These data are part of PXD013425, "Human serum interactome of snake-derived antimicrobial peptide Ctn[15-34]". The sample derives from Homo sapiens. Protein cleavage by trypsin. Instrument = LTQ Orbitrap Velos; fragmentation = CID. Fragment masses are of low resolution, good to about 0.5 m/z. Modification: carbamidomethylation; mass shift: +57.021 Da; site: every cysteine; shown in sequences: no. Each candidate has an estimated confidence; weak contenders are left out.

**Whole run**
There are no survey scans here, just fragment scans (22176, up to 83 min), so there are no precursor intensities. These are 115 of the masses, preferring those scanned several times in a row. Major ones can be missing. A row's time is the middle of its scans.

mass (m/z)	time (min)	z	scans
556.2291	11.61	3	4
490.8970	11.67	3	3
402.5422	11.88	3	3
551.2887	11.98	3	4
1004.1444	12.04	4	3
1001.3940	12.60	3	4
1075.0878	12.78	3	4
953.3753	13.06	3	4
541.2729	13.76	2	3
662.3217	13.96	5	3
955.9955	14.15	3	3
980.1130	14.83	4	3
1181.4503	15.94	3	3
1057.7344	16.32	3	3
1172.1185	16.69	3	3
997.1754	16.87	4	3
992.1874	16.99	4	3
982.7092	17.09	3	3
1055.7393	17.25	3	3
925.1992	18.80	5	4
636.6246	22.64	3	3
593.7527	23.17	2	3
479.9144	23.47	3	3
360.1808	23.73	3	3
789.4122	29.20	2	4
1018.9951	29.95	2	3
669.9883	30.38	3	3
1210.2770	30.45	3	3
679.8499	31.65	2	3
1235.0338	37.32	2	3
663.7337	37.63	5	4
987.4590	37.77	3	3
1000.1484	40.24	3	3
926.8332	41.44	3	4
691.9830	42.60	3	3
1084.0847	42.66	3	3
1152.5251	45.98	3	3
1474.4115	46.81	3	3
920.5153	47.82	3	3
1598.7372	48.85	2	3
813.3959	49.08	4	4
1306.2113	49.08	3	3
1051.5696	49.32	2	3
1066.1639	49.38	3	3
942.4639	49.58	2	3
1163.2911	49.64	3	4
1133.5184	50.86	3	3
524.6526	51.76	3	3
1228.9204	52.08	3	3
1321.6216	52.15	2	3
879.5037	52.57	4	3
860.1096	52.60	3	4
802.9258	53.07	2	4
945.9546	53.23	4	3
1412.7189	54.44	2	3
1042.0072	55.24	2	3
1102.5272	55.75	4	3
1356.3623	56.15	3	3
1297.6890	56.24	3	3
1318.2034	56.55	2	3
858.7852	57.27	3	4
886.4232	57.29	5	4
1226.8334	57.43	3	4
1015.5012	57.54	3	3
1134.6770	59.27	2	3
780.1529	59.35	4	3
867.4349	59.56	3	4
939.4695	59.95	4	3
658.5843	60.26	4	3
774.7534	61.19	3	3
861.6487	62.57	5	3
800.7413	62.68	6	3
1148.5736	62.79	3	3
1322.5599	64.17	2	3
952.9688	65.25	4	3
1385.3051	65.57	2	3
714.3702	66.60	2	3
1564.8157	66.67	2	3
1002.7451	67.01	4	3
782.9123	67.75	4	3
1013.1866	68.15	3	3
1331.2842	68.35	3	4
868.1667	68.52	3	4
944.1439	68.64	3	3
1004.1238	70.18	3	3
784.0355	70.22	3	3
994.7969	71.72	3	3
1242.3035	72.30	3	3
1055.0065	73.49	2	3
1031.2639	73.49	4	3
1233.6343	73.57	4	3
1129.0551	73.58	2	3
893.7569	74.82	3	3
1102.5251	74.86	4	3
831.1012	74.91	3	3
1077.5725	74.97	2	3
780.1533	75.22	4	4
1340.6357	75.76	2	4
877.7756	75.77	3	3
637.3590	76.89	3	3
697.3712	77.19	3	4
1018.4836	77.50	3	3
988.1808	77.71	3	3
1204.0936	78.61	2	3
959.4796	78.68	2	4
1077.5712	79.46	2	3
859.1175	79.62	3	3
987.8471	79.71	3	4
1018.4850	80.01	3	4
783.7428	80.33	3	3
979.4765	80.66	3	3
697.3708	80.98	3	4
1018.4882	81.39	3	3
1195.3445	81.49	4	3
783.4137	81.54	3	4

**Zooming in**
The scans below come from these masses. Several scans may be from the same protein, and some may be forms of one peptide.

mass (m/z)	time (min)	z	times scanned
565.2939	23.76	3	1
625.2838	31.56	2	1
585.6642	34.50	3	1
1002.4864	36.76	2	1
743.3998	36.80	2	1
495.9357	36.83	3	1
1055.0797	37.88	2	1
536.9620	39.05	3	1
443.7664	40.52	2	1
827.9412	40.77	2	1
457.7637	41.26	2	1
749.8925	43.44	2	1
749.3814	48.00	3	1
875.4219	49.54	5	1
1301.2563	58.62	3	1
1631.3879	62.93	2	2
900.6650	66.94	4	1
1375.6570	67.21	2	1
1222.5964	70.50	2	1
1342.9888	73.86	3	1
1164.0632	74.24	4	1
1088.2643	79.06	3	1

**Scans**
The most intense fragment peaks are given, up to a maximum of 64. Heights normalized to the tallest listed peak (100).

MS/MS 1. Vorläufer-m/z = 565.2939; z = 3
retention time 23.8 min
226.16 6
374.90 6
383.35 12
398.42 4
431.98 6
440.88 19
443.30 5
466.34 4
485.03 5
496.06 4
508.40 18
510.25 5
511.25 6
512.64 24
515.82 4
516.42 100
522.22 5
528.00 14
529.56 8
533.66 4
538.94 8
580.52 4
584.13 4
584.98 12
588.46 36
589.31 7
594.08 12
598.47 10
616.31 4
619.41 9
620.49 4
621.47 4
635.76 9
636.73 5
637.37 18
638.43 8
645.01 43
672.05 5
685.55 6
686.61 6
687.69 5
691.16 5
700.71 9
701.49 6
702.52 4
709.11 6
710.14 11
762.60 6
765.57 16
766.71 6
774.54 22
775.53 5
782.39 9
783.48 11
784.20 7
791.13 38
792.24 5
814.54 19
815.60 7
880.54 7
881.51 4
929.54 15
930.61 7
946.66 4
Likeliest peptide: M(+15.99)EFLVEPVPKEGFR (0.90)
From: Cytosolic endo-beta-N-acetylglucosaminidase (ENGASE, Q8NFI3)
Ion assignments:
383.35: b6^2
508.40: y4
516.42: y13^3
584.98: b10-H2O^2
594.08: b10^2
619.41: y5-NH3 or b5-NH3
700.71: y12-H2O^2
814.54: y7-H2O
815.60: y7-H2O iso1
929.54: y8
930.61: y8 iso1

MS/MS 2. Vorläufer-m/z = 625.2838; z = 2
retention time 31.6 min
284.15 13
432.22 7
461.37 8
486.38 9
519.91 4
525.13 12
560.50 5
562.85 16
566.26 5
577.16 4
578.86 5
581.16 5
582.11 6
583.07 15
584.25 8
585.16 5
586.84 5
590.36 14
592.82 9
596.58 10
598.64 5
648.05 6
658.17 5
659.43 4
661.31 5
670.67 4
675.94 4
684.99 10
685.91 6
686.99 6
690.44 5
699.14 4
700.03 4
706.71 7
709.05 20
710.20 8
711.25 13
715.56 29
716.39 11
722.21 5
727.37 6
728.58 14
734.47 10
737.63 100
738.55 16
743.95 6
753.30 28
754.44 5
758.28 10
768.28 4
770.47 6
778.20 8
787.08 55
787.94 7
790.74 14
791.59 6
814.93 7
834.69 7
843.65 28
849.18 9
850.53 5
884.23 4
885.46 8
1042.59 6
Likeliest peptide: none found

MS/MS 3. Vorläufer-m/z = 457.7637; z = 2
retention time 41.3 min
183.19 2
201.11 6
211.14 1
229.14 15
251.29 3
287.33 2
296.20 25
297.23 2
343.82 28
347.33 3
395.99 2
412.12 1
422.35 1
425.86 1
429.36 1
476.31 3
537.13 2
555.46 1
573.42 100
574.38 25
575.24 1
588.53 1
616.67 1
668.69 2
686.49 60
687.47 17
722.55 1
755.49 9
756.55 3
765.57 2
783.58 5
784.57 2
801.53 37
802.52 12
Likeliest peptide: IS(+27.99)LPESLK (0.85)
From: Complement C3 (C3, P01024) (or a close relative)
Ion assignments:
201.11: a2
229.14: b2
287.33: y5^2
343.82: y6^2
347.33: y3
476.31: y4
573.42: y5
574.38: y5 iso1
686.49: y6
687.47: y6 iso1
783.58: y7-H2O
801.53: y7
802.52: y7 iso1

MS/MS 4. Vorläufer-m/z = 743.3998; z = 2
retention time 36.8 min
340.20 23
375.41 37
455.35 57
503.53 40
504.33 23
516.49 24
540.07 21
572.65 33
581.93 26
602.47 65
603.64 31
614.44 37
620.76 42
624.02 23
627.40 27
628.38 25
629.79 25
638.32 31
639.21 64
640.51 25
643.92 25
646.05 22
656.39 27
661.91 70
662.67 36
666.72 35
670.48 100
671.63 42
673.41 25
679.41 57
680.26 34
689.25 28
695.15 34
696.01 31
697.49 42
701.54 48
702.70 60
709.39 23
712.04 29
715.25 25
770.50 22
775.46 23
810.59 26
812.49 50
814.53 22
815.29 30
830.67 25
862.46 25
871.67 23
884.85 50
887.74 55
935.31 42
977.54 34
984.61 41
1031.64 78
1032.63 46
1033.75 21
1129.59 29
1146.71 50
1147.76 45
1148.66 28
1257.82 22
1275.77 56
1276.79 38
Likeliest peptide: PIEDGSGEVVLSRK (0.99)
From: Complement C3 (C3, P01024)
Ion assignments:
340.20: b3
455.35: b4
503.53: y4
516.49: y10^2
602.47: y5
603.64: y5 iso1
656.39: b7
695.15: y13^2
701.54: y6
830.67: y7
887.74: y8
1031.64: y10
1032.63: y10 iso1
1146.71: y11
1147.76: y11 iso1
1257.82: y12-H2O
1275.77: y12
1276.79: y12 iso1

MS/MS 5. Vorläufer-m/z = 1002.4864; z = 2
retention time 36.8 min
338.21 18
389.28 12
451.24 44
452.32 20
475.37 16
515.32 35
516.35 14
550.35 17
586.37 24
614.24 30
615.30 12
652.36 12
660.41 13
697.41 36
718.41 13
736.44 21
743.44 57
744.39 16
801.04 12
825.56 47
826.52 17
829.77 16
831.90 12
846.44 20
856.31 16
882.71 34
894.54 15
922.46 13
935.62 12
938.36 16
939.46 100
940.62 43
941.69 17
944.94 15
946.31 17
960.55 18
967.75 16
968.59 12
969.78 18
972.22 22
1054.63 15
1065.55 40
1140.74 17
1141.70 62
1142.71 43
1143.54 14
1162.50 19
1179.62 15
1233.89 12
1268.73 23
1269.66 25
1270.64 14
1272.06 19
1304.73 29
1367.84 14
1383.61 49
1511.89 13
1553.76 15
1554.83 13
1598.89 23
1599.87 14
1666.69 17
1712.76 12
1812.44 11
Likeliest peptide: KYNSQNQSN(+0.98)NQFVLYR (0.85); else KYNSQNQSNN(+0.98)QFVLYR (0.10)
From: Kininogen-1 (KNG1, P01042)
Ion assignments, taking the likeliest candidate:
338.21: y2
389.28: b3-NH3
451.24: y3
475.37: b4-H2O
550.35: y4
697.41: y5
718.41: b6-NH3
825.56: y6
826.52: y6 iso1
846.44: b7-NH3
922.46: y7-NH3 or a8
939.46: y7
940.62: y7 iso1
1054.63: y8
1065.55: b9
1141.70: y9
1142.71: y9 iso1
1162.50: b10-NH3
1179.62: b10
1269.66: y10
1270.64: y10 iso1
1383.61: y11
1511.89: y12
1553.76: b13
1554.83: b13 iso1
1598.89: y13
1599.87: y13 iso1
1666.69: b14
1712.76: y14

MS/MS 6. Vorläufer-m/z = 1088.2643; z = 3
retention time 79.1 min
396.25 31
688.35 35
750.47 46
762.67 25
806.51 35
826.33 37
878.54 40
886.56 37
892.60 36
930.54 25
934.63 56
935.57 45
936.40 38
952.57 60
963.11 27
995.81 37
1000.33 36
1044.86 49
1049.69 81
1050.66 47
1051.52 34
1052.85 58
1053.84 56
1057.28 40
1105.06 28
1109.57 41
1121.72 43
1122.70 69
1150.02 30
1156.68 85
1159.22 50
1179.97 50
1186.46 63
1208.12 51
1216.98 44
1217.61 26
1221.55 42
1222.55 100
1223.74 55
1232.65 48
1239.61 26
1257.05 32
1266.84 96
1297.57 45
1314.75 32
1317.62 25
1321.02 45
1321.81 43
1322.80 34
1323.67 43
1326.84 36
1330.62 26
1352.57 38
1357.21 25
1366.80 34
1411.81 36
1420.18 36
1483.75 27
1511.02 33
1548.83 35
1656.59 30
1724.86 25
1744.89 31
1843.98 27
Likeliest peptide: VVLVSLQSGYLFIQ(+0.98)TDKTIYTPGSTVLYR (0.60)
From: Complement C3 (C3, P01024), if the peptide is right
Ion assignments:
826.33: b8
892.60: y8
1052.85: y18^2
1109.57: y19^2
1156.68: y10
1186.46: b21^2
1317.62: y23-H2O^2
1326.84: y23^2
1357.21: b25^2
1548.83: b14
1843.98: y16

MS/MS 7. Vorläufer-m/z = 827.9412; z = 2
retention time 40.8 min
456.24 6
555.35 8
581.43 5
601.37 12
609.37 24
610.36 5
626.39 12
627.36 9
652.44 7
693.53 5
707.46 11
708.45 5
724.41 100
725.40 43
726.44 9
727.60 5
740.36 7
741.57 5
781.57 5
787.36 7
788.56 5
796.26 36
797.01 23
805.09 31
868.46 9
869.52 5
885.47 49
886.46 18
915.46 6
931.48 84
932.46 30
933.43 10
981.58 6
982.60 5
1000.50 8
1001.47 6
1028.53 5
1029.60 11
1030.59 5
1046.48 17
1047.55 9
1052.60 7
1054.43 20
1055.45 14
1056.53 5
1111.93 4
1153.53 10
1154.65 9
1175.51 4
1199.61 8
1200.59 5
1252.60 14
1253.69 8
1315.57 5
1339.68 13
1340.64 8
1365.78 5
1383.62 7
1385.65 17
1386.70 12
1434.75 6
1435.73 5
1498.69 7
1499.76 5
Likeliest peptide: RIPIEDGSGEVVLS(+27.99)R (0.85)
From: Complement C3 (C3, P01024)
Ion assignments:
581.43: a5
601.37: y5
609.37: b5
610.36: b5 iso1
693.53: y13^2
707.46: b6-NH3
708.45: b6-NH3 iso1
724.41: b6
725.40: b6 iso1
787.36: y7
868.46: b8
869.52: b8 iso1
931.48: y9
932.46: y9 iso1
1028.53: y10-H2O
1046.48: y10
1047.55: y10 iso1
1054.43: b10
1055.45: b10 iso1
1153.53: b11
1175.51: y11
1252.60: b12
1253.69: b12 iso1
1365.78: b13
1385.65: y13
1386.70: y13 iso1
1498.69: y14
1499.76: y14 iso1

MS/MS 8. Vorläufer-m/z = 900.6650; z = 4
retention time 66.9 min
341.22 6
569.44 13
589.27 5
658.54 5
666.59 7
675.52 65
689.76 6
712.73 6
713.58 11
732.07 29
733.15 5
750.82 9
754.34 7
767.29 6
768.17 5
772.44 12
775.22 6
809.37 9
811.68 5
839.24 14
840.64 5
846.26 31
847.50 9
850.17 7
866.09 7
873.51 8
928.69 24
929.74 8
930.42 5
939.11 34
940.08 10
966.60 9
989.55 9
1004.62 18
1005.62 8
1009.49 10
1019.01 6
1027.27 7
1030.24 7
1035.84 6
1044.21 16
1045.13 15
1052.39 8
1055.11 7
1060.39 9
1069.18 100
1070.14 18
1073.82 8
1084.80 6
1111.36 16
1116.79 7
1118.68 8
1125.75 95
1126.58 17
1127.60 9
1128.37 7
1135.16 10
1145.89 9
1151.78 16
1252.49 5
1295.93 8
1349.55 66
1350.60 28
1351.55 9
Likeliest peptide: MRKDDIMLDEGMLQSLMELPDQYNYGMYAK picked at isotope +1 (0.85)
From: Complement component C8 alpha chain (C8A, P07357)
Ion assignments:
569.44: y5 or y9^2
675.52: y11^2
732.07: y12^2 or y6
750.82: b19^3
839.24: b14^2
846.26: y7
939.11: b16^2
1004.62: b17^2
1009.49: y8
1069.18: b18^2
1118.68: b9
1125.75: b19^2
1151.78: b29^3
1252.49: y10
1349.55: y11
1350.60: y11 iso1

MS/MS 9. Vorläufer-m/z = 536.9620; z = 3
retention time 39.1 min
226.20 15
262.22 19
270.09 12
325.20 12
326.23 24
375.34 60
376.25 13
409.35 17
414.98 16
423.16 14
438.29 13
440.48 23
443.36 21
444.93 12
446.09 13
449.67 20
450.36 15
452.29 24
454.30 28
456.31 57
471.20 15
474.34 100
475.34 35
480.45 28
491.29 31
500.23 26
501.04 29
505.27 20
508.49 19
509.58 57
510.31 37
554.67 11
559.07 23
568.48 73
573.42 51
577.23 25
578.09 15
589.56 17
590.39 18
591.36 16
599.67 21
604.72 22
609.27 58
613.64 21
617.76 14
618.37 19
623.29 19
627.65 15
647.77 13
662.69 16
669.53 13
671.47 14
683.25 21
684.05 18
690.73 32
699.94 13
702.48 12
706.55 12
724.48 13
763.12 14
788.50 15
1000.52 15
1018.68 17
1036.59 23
Likeliest peptide: RIPIED(-18.01)GSGEVVLSR (0.35); else RIPIE(-18.01)DGSGEVVLSR (0.25); else RIPIEDGS(-18.01)GEVVLSR (0.25)
From: Complement C3 (C3, P01024)
Ion assignments, taking the likeliest candidate:
262.22: y2
375.34: y3
376.25: y3 iso1
452.29: y9^2
454.30: b9^2
456.31: y4-H2O
474.34: y4
475.34: y4 iso1
480.45: b4
501.04: y10^2
568.48: b11^2
573.42: y5
702.48: y6
1000.52: y10
1036.59: b10

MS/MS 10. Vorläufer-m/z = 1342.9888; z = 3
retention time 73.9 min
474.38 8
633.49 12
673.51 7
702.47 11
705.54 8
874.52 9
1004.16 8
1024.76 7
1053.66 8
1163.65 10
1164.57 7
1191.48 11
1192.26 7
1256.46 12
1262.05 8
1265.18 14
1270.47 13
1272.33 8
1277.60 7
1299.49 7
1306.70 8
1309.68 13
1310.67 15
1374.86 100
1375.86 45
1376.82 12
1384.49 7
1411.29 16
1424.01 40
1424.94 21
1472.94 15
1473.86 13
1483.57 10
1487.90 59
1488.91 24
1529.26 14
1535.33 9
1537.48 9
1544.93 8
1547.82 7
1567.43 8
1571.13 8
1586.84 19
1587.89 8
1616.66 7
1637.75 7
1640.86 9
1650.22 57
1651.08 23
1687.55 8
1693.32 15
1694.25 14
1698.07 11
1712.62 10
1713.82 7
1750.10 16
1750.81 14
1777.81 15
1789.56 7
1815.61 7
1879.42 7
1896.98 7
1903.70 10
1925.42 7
Likeliest peptide: AYYEN(+0.98)SPQQVFSTEFEVKEYVLPSFEVIVEPTEK (0.55); else AYYENSPQ(+0.98)QVFSTEFEVKEYVLPSFEVIVEPTEK (0.20); else AYYENSPQQ(+0.98)VFSTEFEVKEYVLPSFEVIVEPTEK (0.15)
From: Complement C3 (C3, P01024)
Ion assignments, taking the likeliest candidate:
474.38: y4
702.47: y6
1004.16: y17^2
1053.66: y18^2
1163.65: b10-H2O
1256.46: y21^2
1265.18: y32^3
1270.47: b21^2
1277.60: y11
1306.70: y22^2
1310.67: b11-H2O
1374.86: y12
1424.01: y24^2
1487.90: y13
1488.91: y13 iso1
1537.48: y26^2
1586.84: y14
1587.89: y14 iso1
1650.22: y28^2
1693.32: y29^2
1750.10: y15
1750.81: y30^2
1777.81: b30^2
1815.61: y31^2
1896.98: y32^2

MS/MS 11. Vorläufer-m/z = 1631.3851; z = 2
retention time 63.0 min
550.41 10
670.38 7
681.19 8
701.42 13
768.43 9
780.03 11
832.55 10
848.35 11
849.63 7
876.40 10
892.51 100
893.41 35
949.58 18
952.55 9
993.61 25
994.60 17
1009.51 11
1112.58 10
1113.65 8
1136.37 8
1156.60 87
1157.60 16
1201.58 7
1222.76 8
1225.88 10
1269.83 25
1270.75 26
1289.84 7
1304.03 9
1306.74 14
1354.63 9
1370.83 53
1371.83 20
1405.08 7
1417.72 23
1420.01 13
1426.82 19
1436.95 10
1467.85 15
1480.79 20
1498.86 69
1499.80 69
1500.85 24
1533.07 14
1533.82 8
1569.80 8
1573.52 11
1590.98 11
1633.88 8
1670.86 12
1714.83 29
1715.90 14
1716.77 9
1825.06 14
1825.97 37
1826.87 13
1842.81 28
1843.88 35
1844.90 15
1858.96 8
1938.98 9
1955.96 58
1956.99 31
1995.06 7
Likeliest peptide: VVLVSLQSGYLFIQTDKTIYTPGSTVLYR (0.90)
From: Complement C3 (C3, P01024)
Ion assignments:
550.41: y4
892.51: y8
893.41: y8 iso1
993.61: y9
994.60: y9 iso1
1156.60: y10
1157.60: y10 iso1
1269.83: y11
1289.84: b12-NH3
1306.74: b12
1370.83: y12
1371.83: y12 iso1
1420.01: b13
1480.79: y13-H2O
1498.86: y13
1499.80: y13 iso1
1714.83: y15
1715.90: y15 iso1
1825.06: y16-H2O
1825.97: y16-NH3
1826.87: y16-NH3 iso1
1842.81: y16
1843.88: y16 iso1
1938.98: y17-NH3
1955.96: y17
1956.99: y17 iso1

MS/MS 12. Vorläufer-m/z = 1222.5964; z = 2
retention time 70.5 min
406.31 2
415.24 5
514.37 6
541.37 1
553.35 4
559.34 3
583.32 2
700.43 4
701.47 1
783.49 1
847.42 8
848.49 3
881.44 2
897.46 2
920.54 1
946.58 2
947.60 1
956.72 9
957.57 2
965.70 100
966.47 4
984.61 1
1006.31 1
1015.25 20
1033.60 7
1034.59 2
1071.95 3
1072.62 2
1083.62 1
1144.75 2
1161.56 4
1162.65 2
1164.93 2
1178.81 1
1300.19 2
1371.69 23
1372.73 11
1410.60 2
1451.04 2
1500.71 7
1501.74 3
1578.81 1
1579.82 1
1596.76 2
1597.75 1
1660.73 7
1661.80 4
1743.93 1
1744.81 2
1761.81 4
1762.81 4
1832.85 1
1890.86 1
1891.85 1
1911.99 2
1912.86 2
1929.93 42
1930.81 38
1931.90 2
Likeliest peptide: ESLALQGTHEKDTEGEELDVSR picked at isotope +1 (0.25)
From: Ankyrin-2 (ANK2, Q01484), if the peptide is right
Ion assignments:
514.37: b5
700.43: y6-H2O
847.42: y7
848.49: y7 iso1
920.54: b9-NH3
956.72: y17-H2O^2
965.70: y17^2
1033.60: y9
1034.59: y9 iso1
1410.60: b13
1578.81: b15-H2O
1596.76: b15
1597.75: b15 iso1
1929.93: y17
1930.81: y17 iso1

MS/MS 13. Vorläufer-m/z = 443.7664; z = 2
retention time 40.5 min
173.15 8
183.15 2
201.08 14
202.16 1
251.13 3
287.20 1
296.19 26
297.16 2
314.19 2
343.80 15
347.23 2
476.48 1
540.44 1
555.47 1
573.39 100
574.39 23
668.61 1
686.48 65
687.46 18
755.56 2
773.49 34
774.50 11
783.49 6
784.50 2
Relative to scan 3, the neutral mass is about 27.99 Da lighter. Recurring here: scan 3's y3, y5, y6 and y6^2. Moved by the same mass: that scan's b2 to 201.08, y7 to 773.49.
Likeliest peptide: ISLPESLK (0.99)
From: Complement C3 (C3, P01024) (or a close relative)
Ion assignments:
173.15: a2
183.15: b2-H2O
201.08: b2
296.19: b3-H2O
343.80: y6^2
347.23: y3
540.44: b5
573.39: y5
574.39: y5 iso1
686.48: y6
687.46: y6 iso1
755.56: y7-H2O
773.49: y7
774.50: y7 iso1

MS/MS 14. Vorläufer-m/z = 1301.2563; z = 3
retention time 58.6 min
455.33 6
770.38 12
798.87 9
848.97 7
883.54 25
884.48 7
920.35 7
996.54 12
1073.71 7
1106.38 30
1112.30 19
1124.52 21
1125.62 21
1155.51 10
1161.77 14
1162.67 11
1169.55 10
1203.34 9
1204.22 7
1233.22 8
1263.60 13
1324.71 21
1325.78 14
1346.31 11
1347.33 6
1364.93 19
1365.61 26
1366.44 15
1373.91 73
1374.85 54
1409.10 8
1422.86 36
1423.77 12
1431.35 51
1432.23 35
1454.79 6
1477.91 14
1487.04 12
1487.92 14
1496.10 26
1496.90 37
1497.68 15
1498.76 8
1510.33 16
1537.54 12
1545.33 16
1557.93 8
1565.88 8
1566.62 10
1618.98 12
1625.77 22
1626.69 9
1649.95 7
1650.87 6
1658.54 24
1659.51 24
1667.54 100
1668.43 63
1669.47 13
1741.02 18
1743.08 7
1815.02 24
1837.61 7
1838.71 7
Likeliest peptide: LCFFPFVEN(+0.98)GHSESSGQ(+0.98)THLEGDTVQIICNTGYR (0.90)
From: Complement factor H-related protein 1 (CFHR1, Q03591) (or a close relative)
Ion assignments:
770.38: y6
883.54: y7
884.48: y7 iso1
996.54: y8
1112.30: y30^3
1124.52: y9
1125.62: y20^2
1155.51: b9
1263.60: y33^3
1324.71: y11
1325.78: y11 iso1
1373.91: y25^2
1431.35: y26^2
1496.10: y27^2
1496.90: y13
1510.33: b27^2
1557.93: b28-H2O^2
1565.88: b13
1566.62: b28^2
1625.77: y14
1626.69: y14 iso1
1667.54: y30^2
1815.02: y32^2

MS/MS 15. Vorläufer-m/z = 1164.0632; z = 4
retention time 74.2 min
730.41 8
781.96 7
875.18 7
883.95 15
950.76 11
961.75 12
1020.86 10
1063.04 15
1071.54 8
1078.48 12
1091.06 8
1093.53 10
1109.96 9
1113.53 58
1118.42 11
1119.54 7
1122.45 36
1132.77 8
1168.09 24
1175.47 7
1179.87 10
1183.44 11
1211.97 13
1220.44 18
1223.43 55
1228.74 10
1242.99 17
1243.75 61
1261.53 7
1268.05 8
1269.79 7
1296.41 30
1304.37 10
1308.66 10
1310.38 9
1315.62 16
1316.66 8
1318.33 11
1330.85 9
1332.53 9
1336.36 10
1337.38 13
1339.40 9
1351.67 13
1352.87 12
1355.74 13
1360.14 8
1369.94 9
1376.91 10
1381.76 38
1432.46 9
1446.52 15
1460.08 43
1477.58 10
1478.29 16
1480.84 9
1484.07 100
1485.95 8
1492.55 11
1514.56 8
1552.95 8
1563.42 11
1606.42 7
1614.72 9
Likeliest peptide: no reliable match

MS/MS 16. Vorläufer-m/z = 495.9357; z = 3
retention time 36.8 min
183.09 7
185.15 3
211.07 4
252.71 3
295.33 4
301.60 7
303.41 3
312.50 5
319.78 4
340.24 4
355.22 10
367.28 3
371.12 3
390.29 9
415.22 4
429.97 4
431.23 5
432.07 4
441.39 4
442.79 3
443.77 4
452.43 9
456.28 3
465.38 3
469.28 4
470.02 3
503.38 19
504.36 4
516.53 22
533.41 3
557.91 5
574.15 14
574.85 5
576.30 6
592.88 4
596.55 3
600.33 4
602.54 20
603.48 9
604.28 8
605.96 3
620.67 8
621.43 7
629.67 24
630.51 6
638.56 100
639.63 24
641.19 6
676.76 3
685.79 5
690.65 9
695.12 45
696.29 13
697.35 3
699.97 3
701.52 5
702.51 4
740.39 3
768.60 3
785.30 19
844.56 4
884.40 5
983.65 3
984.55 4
Same neutral mass as scan 4, in a different charge state and at about the same time. The peaks in common include that scan's b3, y4, y5, y6, y10^2 and y13^2.
Likeliest peptide: PIEDGSGEVVLSRK (0.99)
From: Complement C3 (C3, P01024)
Ion assignments:
211.07: b2
340.24: b3
390.29: y3
503.38: y4
504.36: y4 iso1
516.53: y10^2
574.15: y11^2
602.54: y5
603.48: y5 iso1
629.67: y12-H2O^2 or y12-NH3^2
638.56: y12^2
695.12: y13^2
701.52: y6
785.30: b8
884.40: b9
983.65: b10

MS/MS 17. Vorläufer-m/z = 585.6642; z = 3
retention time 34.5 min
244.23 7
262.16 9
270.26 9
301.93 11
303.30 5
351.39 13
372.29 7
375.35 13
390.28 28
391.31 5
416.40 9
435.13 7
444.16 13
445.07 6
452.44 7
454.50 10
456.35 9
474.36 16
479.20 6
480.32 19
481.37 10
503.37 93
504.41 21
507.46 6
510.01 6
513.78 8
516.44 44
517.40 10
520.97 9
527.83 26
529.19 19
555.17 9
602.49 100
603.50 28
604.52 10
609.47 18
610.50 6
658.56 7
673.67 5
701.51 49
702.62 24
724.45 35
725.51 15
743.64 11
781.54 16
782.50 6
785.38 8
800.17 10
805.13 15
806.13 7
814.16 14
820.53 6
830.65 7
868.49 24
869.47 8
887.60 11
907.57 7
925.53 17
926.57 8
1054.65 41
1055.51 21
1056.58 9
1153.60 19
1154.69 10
Against scan 16, the neutral mass is about 269.19 Da heavier. Recurring here: that scan's y3, y4, y5, y6 and y10^2. Shifted by that mass: that scan's b2 to 480.32 (b4 here), b3 to 609.47 (b5 here), b8 to 1054.65 (b10 here), b9 to 1153.60 (b11 here).
Likeliest peptide: RIPIEDGSGEVVLSRK (0.99)
From: Complement C3 (C3, P01024)
Ion assignments:
270.26: b2
301.93: y5^2
303.30: y2
351.39: y6^2
372.29: y3-H2O
390.28: y3
452.44: a4
454.50: b9-H2O^2
480.32: b4
503.37: y4
504.41: y4 iso1
507.46: y10-H2O^2
516.44: y10^2
527.83: b10^2
602.49: y5
603.50: y5 iso1
609.47: b5
610.50: b5 iso1
701.51: y6
702.62: y6 iso1
724.45: b6
725.51: b6 iso1
743.64: y14^2
781.54: b7
782.50: b7 iso1
800.17: y15^2
805.13: b15^2
830.65: y7
868.49: b8
869.47: b8 iso1
887.60: y8
907.57: b9-H2O
925.53: b9
926.57: b9 iso1
1054.65: b10
1055.51: b10 iso1
1153.60: b11
1154.69: b11 iso1

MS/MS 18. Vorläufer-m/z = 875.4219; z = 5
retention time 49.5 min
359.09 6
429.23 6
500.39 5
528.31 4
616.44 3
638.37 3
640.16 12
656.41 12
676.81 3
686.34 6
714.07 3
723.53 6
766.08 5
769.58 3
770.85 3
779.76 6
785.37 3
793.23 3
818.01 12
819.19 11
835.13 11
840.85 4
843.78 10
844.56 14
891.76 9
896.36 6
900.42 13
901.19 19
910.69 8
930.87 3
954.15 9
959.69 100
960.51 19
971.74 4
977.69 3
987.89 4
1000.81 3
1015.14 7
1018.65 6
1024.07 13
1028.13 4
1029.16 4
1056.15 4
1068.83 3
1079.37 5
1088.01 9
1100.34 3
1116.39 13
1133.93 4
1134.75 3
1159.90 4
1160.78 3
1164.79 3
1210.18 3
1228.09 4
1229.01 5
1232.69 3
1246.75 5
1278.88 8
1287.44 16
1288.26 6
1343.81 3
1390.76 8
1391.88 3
Likeliest peptide: TPFVTHPGYDTGN(+0.98)GIQLPGTSGQQ(+0.98)PSVGQQMIFEEHGFRR (0.25); else TPFVTHPGYDTGN(+0.98)GIQLPGTSGQQPSVGQQMIFEEHGFRR picked at isotope +1 (0.20); else TPFVTHPGYDTGN(+0.98)GIQLPGTSGQQPSVGQQ(+0.98)MIFEEHGFRR (0.15); else TPFVTHPGYDTGN(+0.98)GIQLPGTSGQQPSVGQ(+0.98)QMIFEEHGFRR (0.15)
From: Fibronectin (FN1, P02751), if the peptide is right
Ion assignments, taking the likeliest candidate:
528.31: b5-H2O
818.01: y13^2
835.13: b16-H2O^2
843.78: b16^2
900.42: b17^2
959.69: y16^2
1024.07: y17^2
1088.01: y18^2
1116.39: y19^2
1278.88: y23-H2O^2
1287.44: y23^2

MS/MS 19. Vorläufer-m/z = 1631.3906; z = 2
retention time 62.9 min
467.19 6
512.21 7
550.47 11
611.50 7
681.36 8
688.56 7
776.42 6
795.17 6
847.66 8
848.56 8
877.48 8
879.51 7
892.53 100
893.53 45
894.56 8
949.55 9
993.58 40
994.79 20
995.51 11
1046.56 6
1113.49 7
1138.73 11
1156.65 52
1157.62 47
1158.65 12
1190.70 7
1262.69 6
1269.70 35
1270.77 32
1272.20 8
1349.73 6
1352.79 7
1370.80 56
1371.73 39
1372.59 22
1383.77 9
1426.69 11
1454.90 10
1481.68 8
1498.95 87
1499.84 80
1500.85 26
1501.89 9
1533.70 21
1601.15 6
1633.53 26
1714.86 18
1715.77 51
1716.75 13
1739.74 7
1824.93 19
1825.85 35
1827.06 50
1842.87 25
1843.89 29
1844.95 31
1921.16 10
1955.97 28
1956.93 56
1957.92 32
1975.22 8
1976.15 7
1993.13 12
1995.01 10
The same precursor as scan 11 and at about the same time. The peaks in common include scan 11's y9, y10, y11, y12, y13, y15, y16 and y17.
Likeliest peptide: VVLVSLQSGYLFIQTDKTIYTPGSTVLYR (0.99)
From: Complement C3 (C3, P01024)
Ion assignments:
550.47: y4
611.50: b6
892.53: y8
893.53: y8 iso1
993.58: y9
1046.56: b10
1156.65: y10
1157.62: y10 iso1
1269.70: y11
1270.77: y11 iso1
1352.79: y12-H2O
1370.80: y12
1371.73: y12 iso1
1426.69: y25^2
1498.95: y13
1499.84: y13 iso1
1714.86: y15
1824.93: y16-H2O
1842.87: y16
1843.89: y16 iso1
1955.97: y17
1975.22: b18-H2O
1993.13: b18

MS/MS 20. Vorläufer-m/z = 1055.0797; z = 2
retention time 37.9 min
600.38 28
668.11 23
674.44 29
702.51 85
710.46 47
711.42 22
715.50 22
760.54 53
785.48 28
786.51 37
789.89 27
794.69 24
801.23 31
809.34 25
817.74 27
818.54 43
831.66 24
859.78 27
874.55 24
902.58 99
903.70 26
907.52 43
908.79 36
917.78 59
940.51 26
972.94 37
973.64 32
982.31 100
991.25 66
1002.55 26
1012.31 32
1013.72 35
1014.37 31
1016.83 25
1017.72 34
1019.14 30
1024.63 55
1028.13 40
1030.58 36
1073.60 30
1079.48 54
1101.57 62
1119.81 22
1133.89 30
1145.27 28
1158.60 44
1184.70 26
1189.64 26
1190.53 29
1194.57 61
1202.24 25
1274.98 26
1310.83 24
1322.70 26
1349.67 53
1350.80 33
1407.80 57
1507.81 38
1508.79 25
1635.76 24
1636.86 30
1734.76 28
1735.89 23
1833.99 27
Likeliest peptide: GRNKFVTVQATFGTQVVEK (0.99)
From: Complement C3 (C3, P01024)
Ion assignments:
674.44: a6
702.51: b6
760.54: y7
785.48: b7-H2O
786.51: b7-NH3
818.54: b15^2 or y15-H2O^2
874.55: a8
902.58: b8
903.70: b8 iso1
907.52: y8
917.78: b17^2
982.31: b18^2
1002.55: a9
1030.58: b9
1073.60: a10
1079.48: y10
1101.57: b10
1184.70: b11-H2O
1189.64: y11-H2O
1190.53: y11-NH3
1349.67: b12
1350.80: b12 iso1
1407.80: y13
1507.81: b14
1508.79: b14 iso1
1635.76: b15
1636.86: y15-NH3
1734.76: b16
1735.89: b16 iso1
1833.99: b17

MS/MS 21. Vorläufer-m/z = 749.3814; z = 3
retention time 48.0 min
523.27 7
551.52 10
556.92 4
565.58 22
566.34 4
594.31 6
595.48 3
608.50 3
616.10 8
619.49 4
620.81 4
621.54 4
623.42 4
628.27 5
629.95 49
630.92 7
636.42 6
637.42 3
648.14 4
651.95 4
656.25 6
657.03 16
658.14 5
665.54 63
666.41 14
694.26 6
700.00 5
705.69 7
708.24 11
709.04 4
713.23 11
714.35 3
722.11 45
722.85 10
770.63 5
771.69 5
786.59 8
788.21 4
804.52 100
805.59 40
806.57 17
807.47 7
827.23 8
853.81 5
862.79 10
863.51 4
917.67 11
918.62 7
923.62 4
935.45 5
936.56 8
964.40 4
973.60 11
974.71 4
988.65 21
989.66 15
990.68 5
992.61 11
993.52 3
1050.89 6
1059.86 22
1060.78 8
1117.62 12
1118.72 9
Likeliest peptide: no peptide assigned

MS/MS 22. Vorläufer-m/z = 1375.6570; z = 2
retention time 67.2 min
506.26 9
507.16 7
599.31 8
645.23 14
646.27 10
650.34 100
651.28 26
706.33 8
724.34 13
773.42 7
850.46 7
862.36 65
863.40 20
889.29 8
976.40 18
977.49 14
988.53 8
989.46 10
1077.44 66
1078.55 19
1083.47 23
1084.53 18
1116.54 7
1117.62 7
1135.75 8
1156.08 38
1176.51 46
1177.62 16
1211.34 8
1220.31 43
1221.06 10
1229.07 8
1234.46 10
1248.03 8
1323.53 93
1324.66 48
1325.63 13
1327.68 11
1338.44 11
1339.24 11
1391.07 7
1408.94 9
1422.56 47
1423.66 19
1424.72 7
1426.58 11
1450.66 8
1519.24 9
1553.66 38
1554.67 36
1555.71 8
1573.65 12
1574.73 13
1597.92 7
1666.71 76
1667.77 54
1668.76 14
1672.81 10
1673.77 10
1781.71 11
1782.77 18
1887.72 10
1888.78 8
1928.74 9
Likeliest peptide: YFKPGMPFDLMVFVTNPDGSPAYR picked at isotope +1 (0.50); else YFKPGMPFDLMVFVTN(+0.98)PDGSPAYR (0.30)
From: Complement C3 (C3, P01024), if the peptide is right
Ion assignments, taking the likeliest candidate:
506.26: y4
650.34: y6
651.28: y6 iso1
706.33: b6-H2O
724.34: b6
862.36: y8
863.40: y8 iso1
976.40: y9
977.49: y9 iso1
1077.44: y10
1078.55: y10 iso1
1083.47: b9
1084.53: b9 iso1
1156.08: y21^2
1176.51: y11
1177.62: y11 iso1
1220.31: y22^2
1323.53: y12
1324.66: y12 iso1
1327.68: b11
1422.56: y13
1423.66: y13 iso1
1426.58: b12
1553.66: y14
1554.67: y14 iso1
1573.65: b13
1574.73: b13 iso1
1666.71: y15
1667.77: y15 iso1
1672.81: b14
1673.77: b14 iso1
1781.71: y16
1887.72: b16
1888.78: b16 iso1
1928.74: y17

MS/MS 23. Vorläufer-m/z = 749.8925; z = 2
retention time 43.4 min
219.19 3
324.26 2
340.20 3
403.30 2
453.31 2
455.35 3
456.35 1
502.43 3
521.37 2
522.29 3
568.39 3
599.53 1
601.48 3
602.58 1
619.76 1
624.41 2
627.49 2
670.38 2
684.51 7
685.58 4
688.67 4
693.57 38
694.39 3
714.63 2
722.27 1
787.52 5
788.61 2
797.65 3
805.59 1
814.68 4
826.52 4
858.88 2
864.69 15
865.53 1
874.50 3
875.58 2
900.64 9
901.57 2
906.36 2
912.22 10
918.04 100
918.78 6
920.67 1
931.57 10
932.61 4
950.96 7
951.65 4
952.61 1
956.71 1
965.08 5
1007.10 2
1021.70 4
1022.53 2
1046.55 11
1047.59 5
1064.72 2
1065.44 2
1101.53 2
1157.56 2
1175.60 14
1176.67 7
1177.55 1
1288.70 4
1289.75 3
Against scan 7, the neutral mass is about 156.10 Da lighter. Shared peaks include scan 7's y5, y7, y9, y10, y11 and y13^2. Moved by the same mass: scan 7's b6 to 568.39 (b5 here).
Likeliest peptide: IPIEDGSGEVVLS(+27.99)R (0.85)
From: Complement C3 (C3, P01024)
Ion assignments:
403.30: y3
502.43: y4
568.39: b5
601.48: y5
602.58: y5 iso1
693.57: y13^2
787.52: y7
788.61: y7 iso1
874.50: y8
875.58: y8 iso1
931.57: y9
932.61: y9 iso1
1046.55: y10
1047.59: y10 iso1
1175.60: y11
1176.67: y11 iso1
1288.70: y12
1289.75: y12 iso1

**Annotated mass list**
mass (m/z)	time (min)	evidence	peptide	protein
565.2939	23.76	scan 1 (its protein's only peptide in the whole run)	M(+15.99)EFLVEPVPKEGFR	ENGASE (rests on one peptide)
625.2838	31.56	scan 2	no label	-
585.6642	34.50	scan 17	RIPIEDGSGEVVLSRK	C3
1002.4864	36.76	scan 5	KYNSQNQSN(+0.98)NQFVLYR (site uncertain)	KNG1
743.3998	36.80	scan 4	PIEDGSGEVVLSRK	C3
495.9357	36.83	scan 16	PIEDGSGEVVLSRK	C3
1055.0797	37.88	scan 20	GRNKFVTVQATFGTQVVEK	C3
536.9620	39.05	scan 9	RIPIED(-18.01)GSGEVVLSR (site uncertain)	C3
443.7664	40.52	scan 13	ISLPESLK	C3 (or a close relative)
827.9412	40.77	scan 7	RIPIEDGSGEVVLS(+27.99)R	C3
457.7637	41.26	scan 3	IS(+27.99)LPESLK	C3 (or a close relative)
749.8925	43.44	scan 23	IPIEDGSGEVVLS(+27.99)R	C3
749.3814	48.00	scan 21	no label	-
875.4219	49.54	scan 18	TPFVTHPGYDTGN(+0.98)GIQLPGTSGQQ(+0.98)PSVGQQMIFEEHGFRR (only a guess)	FN1, if the peptide is right
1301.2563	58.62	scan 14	LCFFPFVEN(+0.98)GHSESSGQ(+0.98)THLEGDTVQIICNTGYR	CFHR1 (or a close relative)
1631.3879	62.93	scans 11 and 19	VVLVSLQSGYLFIQTDKTIYTPGSTVLYR	C3
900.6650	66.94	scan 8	MRKDDIMLDEGMLQSLMELPDQYNYGMYAK picked at isotope +1	C8A
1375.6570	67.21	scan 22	YFKPGMPFDLMVFVTNPDGSPAYR picked at isotope +1 (only a guess)	C3, if the peptide is right
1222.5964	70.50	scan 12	ESLALQGTHEKDTEGEELDVSR picked at isotope +1 (only a guess)	ANK2, if the peptide is right
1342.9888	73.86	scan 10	AYYEN(+0.98)SPQQVFSTEFEVKEYVLPSFEVIVEPTEK (site uncertain)	C3
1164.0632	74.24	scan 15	no label	-
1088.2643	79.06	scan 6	VVLVSLQSGYLFIQ(+0.98)TDKTIYTPGSTVLYR (uncertain)	C3, if the peptide is right

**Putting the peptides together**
- Scans 3, 4, 7, 9, 10, 11, 13, 16, 17, 19, 20 and 23: 8 peptides of Complement C3 (C3, P01024). These scans cover residues 101-148, 208-241 and 282-305 of its 1663 residues. 1 of the peptides could also come from a close relative. Scans 6 and 22 may belong here too.